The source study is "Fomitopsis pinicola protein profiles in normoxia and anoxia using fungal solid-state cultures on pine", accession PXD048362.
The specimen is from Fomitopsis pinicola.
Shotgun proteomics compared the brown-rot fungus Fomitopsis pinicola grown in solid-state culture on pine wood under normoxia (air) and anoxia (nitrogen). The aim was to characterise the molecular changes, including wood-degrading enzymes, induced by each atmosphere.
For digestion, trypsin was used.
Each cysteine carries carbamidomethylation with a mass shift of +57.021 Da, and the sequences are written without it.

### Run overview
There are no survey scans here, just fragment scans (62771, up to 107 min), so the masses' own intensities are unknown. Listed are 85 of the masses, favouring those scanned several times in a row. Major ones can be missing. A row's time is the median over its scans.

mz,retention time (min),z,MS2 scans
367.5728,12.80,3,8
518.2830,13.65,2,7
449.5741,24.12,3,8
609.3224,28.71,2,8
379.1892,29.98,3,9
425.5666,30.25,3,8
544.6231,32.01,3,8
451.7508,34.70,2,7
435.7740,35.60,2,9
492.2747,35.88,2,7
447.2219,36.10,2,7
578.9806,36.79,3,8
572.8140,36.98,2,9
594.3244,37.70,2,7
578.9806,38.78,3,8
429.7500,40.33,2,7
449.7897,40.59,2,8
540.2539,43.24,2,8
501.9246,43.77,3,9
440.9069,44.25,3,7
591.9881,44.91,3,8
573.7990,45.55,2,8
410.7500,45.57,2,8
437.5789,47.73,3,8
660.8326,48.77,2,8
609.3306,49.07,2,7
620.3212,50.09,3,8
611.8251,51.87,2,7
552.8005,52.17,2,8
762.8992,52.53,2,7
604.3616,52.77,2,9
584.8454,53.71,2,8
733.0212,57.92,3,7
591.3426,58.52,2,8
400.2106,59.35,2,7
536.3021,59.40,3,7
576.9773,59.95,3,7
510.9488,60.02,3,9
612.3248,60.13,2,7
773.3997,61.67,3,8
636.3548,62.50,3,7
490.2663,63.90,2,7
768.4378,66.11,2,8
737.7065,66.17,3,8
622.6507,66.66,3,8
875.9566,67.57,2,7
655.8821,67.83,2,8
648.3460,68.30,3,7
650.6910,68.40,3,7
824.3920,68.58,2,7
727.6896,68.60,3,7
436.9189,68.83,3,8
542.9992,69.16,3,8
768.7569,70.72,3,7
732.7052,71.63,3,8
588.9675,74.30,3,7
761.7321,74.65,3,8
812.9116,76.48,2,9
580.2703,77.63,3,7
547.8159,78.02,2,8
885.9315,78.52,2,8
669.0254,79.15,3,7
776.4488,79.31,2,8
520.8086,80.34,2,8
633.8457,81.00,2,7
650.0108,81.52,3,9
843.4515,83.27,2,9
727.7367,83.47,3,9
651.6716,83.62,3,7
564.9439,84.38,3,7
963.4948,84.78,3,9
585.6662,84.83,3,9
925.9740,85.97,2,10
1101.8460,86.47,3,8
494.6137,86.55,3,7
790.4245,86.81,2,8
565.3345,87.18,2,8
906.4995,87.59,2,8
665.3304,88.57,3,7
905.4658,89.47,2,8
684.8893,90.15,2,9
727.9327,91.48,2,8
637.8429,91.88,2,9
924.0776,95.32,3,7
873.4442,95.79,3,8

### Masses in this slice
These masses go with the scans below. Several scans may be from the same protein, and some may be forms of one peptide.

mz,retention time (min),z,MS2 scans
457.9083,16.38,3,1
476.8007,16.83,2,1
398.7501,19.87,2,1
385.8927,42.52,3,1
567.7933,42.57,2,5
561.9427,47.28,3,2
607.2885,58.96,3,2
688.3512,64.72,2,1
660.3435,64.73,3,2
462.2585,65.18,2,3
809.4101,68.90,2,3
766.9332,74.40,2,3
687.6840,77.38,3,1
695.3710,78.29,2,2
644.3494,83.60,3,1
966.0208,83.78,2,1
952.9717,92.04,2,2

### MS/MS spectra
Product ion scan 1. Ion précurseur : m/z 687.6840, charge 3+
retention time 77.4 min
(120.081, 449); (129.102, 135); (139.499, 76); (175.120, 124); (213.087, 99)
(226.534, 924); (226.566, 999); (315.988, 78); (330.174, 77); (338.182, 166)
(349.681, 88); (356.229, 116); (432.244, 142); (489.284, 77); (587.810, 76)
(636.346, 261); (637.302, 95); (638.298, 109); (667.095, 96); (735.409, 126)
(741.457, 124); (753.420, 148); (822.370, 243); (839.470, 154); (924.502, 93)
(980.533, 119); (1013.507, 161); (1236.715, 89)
Candidates:
- REANNLLSDILANPSDYR [90%]
Identified fragments: 175.120 y1 | 338.182 y2 | 349.681 b6²⁺ | 637.302 y5 | 822.370 y7 | 1013.507 b9

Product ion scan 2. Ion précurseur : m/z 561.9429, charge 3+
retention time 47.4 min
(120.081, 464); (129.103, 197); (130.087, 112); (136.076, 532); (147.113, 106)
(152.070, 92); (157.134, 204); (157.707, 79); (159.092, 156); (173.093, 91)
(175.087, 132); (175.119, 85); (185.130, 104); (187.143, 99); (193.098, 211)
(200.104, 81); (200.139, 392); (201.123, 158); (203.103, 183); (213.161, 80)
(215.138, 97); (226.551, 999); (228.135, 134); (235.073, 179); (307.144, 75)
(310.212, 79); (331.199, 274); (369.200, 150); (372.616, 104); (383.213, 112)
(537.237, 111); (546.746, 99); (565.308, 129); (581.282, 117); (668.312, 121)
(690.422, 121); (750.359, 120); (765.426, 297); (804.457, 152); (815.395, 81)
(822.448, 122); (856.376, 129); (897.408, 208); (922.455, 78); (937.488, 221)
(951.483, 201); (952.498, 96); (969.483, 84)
Candidates: unidentified

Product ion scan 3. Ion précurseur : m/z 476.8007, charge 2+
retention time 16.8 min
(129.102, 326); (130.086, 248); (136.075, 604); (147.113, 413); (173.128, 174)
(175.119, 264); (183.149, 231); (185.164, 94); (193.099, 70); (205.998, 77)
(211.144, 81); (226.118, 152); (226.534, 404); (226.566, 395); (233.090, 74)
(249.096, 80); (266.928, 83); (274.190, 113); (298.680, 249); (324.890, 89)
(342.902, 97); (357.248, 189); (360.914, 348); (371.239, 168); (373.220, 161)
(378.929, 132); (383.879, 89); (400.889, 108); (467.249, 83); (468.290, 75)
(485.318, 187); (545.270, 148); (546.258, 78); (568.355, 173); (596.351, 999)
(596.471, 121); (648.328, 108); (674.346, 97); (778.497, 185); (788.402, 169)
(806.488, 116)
Candidates: no peptide assigned

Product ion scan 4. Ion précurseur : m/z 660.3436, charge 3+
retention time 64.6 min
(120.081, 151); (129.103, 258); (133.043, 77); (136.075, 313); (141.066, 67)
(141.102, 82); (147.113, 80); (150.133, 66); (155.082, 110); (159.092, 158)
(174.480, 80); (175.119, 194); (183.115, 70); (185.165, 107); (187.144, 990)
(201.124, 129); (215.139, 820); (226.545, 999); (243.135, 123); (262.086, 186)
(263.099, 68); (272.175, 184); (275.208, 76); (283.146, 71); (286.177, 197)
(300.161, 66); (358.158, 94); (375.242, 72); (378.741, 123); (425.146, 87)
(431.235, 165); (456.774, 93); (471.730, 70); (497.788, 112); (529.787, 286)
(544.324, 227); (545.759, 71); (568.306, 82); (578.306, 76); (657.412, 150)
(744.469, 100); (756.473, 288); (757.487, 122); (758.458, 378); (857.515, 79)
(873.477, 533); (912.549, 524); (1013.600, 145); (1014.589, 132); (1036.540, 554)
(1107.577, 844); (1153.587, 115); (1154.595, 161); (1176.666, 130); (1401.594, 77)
Candidates:
- ADIELTCYTPAGIDAIKK [90%]
Identified fragments: 129.103 y1-H2O | 133.043 Imm-C(cam) | 136.075 Imm-Y | 147.113 y1 | 275.208 y2 | 300.161 b3 | 456.774 y9²⁺ | 744.469 y7 | 912.549 y9 | 1013.600 y10 | 1176.666 y11

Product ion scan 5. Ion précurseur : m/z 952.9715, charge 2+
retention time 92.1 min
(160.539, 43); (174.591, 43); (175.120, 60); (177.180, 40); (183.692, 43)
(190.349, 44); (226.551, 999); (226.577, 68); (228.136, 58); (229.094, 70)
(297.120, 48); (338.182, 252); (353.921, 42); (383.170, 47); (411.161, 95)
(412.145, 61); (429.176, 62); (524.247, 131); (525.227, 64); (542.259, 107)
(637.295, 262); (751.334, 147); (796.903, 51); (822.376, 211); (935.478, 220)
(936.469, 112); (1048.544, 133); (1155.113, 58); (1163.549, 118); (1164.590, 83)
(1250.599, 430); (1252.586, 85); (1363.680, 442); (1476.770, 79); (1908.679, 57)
Relative to scan 1, this peptide measures about 156.10 Da lighter. Shared peaks include scan 1's y1, y2, y5 and y7.
Candidates:
- EANNLLSDILANPSDYR [99%]
Identified fragments: 175.120 y1 | 228.136 int(NL) | 229.094 int(NN) | 297.120 b3-H2O | 338.182 y2 | 411.161 b4-H2O | 412.145 b4-NH3 | 429.176 b4 | 524.247 b5-H2O | 525.227 b5-NH3 | 542.259 b5 | 637.295 y5 | 751.334 y6 | 822.376 y7 | 1048.544 y9 | 1250.599 y11 | 1363.680 y12 | 1476.770 y13

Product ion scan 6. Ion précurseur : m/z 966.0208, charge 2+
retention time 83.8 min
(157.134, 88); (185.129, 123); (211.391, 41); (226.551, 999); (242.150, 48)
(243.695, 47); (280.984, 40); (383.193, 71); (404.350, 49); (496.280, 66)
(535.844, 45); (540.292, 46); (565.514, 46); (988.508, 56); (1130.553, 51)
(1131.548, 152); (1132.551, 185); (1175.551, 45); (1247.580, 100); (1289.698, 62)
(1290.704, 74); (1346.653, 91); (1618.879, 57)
Candidates:
- AIESIQSTIEDAGGSLVIK [60%]
- other [40%]
Identified fragments: 157.134 a2 | 185.129 b2 | 383.193 b4-H2O | 496.280 b5-H2O | 1289.698 y13 | 1290.704 y13 13C

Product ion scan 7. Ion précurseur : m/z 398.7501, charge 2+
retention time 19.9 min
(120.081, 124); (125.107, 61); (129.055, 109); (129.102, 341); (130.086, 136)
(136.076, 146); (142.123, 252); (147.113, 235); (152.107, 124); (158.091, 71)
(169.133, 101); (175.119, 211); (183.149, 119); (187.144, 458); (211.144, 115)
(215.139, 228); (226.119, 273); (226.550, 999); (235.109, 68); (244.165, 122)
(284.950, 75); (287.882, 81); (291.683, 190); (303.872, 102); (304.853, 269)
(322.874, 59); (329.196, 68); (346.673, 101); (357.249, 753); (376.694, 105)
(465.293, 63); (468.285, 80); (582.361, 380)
Candidates: no confident match

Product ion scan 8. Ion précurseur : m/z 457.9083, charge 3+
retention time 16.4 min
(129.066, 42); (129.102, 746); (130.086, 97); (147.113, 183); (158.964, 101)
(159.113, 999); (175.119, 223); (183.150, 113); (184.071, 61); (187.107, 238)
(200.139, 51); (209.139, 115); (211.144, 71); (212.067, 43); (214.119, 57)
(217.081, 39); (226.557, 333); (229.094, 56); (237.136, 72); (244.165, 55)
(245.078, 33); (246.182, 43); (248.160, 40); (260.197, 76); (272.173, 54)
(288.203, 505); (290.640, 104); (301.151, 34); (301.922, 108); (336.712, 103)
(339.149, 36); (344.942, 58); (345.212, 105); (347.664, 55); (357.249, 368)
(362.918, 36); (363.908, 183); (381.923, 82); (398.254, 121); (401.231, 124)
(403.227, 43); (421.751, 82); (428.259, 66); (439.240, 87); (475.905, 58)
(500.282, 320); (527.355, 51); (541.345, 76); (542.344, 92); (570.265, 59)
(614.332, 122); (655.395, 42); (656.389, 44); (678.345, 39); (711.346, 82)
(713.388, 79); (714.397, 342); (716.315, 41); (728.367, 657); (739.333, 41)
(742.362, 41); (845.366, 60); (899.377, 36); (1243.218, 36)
Candidates:
- AGEKESNEAVPIK [90%]
Identified fragments: 129.066 b2 | 129.102 y1-H2O | 130.086 y1-NH3 | 147.113 y1 | 260.197 y2 | 357.249 y3 | 527.355 y5 | 656.389 y6 | 716.315 b7 | 845.366 b8 | 899.377 b9-NH3
Probably co-isolated: SVNNPDLR/2 at m/z 457.74, with 175.119 y1 | 187.107 b2 | 288.203 y2 | 301.151 b3 | 403.227 y3 | 500.282 y4 | 728.367 y6

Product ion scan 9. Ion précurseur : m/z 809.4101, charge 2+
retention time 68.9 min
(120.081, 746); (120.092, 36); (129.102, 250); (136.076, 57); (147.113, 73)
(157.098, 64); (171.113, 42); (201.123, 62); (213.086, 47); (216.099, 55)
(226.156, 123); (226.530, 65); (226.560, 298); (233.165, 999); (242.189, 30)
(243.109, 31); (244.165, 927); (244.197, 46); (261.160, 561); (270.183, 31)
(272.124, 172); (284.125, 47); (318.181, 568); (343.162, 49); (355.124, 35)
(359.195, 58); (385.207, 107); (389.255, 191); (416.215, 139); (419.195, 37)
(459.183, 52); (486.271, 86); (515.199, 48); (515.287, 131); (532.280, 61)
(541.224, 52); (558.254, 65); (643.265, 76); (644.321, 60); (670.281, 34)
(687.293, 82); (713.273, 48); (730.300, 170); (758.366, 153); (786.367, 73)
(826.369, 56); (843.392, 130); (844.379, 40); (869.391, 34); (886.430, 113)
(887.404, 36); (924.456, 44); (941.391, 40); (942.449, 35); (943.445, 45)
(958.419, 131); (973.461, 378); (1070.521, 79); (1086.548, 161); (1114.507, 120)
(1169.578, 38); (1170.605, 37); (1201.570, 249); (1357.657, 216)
Candidates:
- FLGVDLSQNEVGDPK [99%]
Identified fragments: 120.081 Imm-F | 129.102 y1-H2O | 147.113 y1 | 157.098 int(GV) | 171.113 int(LG) | 201.123 int(LS) | 213.086 int(DP) | 216.099 int(SQ) | 226.156 y2-H2O | 233.165 a2 | 243.109 int(QN) | 244.165 y2 | 261.160 b2 | 270.183 int(LGV) | 272.124 int(GVD) | 318.181 b3 | 343.162 int(NEV) | 359.195 y3 | 385.207 int(LGVD) | 416.215 y4 | 459.183 int(SQNE) | 515.287 y5 | 532.280 b5 | 644.321 y6 | 758.366 y7 | 869.391 y8-NH3 | 886.430 y8 | 973.461 y9 | 1086.548 y10 | 1201.570 y11 | 1357.657 y13

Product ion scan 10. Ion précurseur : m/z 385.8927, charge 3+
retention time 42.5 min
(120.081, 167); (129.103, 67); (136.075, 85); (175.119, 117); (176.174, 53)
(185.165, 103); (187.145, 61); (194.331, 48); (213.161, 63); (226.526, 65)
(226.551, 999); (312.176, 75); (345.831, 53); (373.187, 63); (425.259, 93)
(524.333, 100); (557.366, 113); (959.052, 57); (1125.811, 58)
Candidates:
- QYVLQVLHR [90%]
Identified fragments: 136.075 Imm-Y | 175.119 y1 | 312.176 y2 | 373.187 b3-H2O | 425.259 y3 | 524.333 y4

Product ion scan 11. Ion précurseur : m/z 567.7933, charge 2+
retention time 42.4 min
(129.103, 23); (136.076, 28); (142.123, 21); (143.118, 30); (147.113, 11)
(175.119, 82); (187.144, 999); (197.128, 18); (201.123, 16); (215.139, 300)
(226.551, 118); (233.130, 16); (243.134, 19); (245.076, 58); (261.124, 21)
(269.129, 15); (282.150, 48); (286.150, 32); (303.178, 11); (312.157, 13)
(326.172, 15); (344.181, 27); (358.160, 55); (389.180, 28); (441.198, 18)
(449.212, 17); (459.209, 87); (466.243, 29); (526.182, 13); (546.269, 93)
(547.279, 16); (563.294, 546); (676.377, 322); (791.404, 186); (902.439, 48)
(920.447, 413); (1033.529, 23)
Candidates:
- TLEDIPYQR [99%]
Identified fragments: 136.076 Imm-Y | 175.119 y1 | 187.144 a2 | 197.128 b2-H2O | 215.139 b2 | 233.130 int(PY-CO) | 243.134 int(LE) | 245.076 int(ED) | 261.124 int(PY) | 282.150 y4²⁺ | 286.150 y2-NH3 | 303.178 y2 | 326.172 b3-H2O | 344.181 b3 | 358.160 int(LED) | 389.180 int(PYQ) | 441.198 b4-H2O | 449.212 y3-NH3 | 459.209 b4 | 466.243 y3 | 546.269 y4-NH3 | 563.294 y4 | 676.377 y5 | 791.404 y6 | 902.439 y7-H2O | 920.447 y7 | 1033.529 y8

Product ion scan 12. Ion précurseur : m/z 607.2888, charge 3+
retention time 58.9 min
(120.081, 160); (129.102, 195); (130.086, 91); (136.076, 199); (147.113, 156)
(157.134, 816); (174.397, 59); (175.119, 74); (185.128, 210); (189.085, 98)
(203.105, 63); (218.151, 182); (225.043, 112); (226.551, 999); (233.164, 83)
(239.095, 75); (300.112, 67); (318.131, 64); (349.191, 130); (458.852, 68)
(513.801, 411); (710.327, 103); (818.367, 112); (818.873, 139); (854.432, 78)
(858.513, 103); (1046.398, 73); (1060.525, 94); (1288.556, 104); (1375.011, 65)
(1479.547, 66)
Candidates:
- AISETEEHDFAQLMAK [90%]
Identified fragments: 120.081 Imm-F | 129.102 y1-H2O | 130.086 y1-NH3 | 147.113 y1 | 157.134 a2 | 185.128 b2 | 218.151 y2 | 318.131 int(SET) | 349.191 y3 | 710.327 y12²⁺ | 818.367 y14²⁺ | 818.873 y14²⁺ 13C | 1060.525 y9

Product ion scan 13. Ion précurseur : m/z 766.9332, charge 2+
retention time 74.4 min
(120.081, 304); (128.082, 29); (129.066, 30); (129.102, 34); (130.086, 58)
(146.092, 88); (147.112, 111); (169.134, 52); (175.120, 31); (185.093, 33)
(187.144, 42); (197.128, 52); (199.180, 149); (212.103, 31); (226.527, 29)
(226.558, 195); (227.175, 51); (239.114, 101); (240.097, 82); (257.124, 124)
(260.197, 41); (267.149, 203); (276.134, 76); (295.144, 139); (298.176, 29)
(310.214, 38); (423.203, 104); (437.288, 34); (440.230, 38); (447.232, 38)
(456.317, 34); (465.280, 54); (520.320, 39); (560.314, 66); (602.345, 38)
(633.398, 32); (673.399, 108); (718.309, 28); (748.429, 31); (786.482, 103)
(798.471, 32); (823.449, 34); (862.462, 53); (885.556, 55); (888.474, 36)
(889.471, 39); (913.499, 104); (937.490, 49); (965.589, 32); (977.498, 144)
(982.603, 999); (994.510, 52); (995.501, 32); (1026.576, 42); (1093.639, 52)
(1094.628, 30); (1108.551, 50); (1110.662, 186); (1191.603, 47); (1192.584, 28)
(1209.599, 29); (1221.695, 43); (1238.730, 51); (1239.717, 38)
Candidates: no peptide assigned

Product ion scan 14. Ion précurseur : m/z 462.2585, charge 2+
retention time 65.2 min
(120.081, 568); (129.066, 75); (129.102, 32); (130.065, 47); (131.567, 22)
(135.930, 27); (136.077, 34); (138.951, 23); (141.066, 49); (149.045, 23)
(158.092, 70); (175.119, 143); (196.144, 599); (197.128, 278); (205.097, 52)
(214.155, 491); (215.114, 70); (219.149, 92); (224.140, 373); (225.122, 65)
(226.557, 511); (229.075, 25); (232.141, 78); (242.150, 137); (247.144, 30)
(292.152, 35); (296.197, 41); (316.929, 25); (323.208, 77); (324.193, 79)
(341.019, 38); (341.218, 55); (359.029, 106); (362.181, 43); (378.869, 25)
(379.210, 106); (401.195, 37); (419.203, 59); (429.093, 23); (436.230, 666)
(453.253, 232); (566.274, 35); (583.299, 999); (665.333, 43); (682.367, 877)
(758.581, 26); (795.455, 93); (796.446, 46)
Candidates:
- QLVFGFGR [99%]
Identified fragments: 120.081 Imm-F | 158.092 y1-NH3 | 175.119 y1 | 205.097 int(FG) | 214.155 a2 | 215.114 y2-NH3 | 219.149 int(VF-CO) | 224.140 b2-H2O | 225.122 b2-NH3 | 232.141 y2 | 242.150 b2 | 247.144 int(VF) | 292.152 y5²⁺ | 323.208 b3-H2O | 324.193 b3-NH3 | 341.218 b3 | 362.181 y3-NH3 | 379.210 y3 | 419.203 y4-NH3 | 436.230 y4 | 453.253 precursor-H2O²⁺ | 566.274 y5-NH3 | 583.299 y5 | 682.367 y6 | 795.455 y7

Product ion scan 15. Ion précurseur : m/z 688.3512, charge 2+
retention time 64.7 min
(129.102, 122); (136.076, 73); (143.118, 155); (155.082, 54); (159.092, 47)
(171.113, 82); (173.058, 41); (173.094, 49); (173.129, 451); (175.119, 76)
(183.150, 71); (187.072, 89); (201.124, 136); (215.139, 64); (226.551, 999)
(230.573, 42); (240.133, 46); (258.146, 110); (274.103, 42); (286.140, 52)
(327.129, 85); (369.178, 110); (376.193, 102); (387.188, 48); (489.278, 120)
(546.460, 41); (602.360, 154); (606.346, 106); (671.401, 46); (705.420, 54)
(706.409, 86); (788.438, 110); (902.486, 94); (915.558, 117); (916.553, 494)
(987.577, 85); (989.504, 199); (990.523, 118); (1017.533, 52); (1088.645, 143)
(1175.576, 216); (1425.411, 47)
Candidates:
- SLGESNWLLSNR [99%]
Identified fragments: 159.092 Imm-W | 173.129 a2 | 175.119 y1 | 201.124 b2 | 240.133 b3-H2O | 258.146 b3 | 274.103 int(GES) | 369.178 b4-H2O | 376.193 y3 | 387.188 b4 | 489.278 y4 | 602.360 y5 | 788.438 y6 | 902.486 y7 | 989.504 y8 | 1175.576 y10

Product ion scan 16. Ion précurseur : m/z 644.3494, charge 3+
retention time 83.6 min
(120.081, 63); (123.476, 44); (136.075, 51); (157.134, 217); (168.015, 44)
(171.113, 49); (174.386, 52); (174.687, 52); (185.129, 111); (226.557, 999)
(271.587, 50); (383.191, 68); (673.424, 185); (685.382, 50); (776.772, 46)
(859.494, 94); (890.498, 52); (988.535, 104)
Candidates:
- AIESIQSTIEDAGGSLVIK [60%]
- other [40%]
Identified fragments: 157.134 a2 | 185.129 b2 | 383.191 b4-H2O | 673.424 y7 | 859.494 y9 | 988.535 y10

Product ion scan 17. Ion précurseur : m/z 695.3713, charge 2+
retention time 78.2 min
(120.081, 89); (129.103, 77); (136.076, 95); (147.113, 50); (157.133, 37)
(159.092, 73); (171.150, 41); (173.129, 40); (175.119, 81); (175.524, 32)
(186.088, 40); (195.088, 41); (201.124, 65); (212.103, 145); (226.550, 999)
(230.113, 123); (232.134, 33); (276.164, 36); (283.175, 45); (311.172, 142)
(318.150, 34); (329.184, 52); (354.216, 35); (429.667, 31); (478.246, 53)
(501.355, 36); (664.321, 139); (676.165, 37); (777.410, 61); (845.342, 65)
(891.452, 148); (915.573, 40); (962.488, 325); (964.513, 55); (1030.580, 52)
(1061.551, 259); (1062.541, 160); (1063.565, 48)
Candidates:
- GATVVANIWAMTR [99%]
Identified fragments: 159.092 Imm-W | 173.129 int(TV-CO) | 175.119 y1 | 186.088 int(AN) | 201.124 int(TV) | 212.103 b3-H2O | 230.113 b3 | 276.164 y2 | 311.172 b4-H2O | 329.184 b4 | 478.246 y4 | 664.321 y5 | 777.410 y6 | 891.452 y7 | 962.488 y8 | 1061.551 y9

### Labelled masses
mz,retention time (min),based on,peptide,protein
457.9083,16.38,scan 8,AGEKESNEAVPIK,S1 motif domain-containing protein (S8E3E3)
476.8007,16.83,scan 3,not assigned,-
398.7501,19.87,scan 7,not assigned,-
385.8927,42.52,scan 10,QYVLQVLHR,Stealth protein CR3 conserved region 3 domain-containing protein (S8FAL3)
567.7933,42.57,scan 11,TLEDIPYQR,Cytochrome P450 (S8E4B0)
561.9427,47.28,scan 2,not assigned,-
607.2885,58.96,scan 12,AISETEEHDFAQLMAK,S1 motif domain-containing protein (S8E3E3)
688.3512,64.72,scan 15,SLGESNWLLSNR,Stealth protein CR3 conserved region 3 domain-containing protein (S8FAL3)
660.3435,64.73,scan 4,ADIELTCYTPAGIDAIKK,S1 motif domain-containing protein (S8E3E3)
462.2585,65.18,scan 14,QLVFGFGR,Cytochrome P450 (S8E4B0)
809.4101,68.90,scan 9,FLGVDLSQNEVGDPK,Cytochrome P450 (S8E4B0)
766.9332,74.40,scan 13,not assigned,-
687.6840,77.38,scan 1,REANNLLSDILANPSDYR,Cytochrome P450 (S8E4B0)
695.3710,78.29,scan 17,GATVVANIWAMTR,Cytochrome P450 (S8E4B0)
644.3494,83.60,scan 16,AIESIQSTIEDAGGSLVIK (uncertain),"S1 motif domain-containing protein (S8E3E3), if the peptide is right"
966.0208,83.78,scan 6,AIESIQSTIEDAGGSLVIK (uncertain),"S1 motif domain-containing protein (S8E3E3), if the peptide is right"
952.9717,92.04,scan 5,EANNLLSDILANPSDYR,Cytochrome P450 (S8E4B0)

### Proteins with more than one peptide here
- Scans 1, 5, 9, 11, 14 and 17: 6 peptides of Cytochrome P450 (FOMPIDRAFT_1050052, S8E4B0, Fomitopsis schrenkii). These scans cover residues 157-174, 254-262, 395-407 and 423-445 of its 521 residues.
- Scans 4, 8 and 12: 3 peptides of S1 motif domain-containing protein (FOMPIDRAFT_1030975, S8E3E3, Fomitopsis schrenkii). These scans cover residues 207-224, 228-240 and 291-306 of its 324 residues. Scans 6 and 16 may belong here too.
- Scans 10 and 15: 2 peptides of Stealth protein CR3 conserved region 3 domain-containing protein (FOMPIDRAFT_1031336, S8FAL3, Fomitopsis schrenkii). These scans cover residues 284-295 and 578-586 of its 661 residues.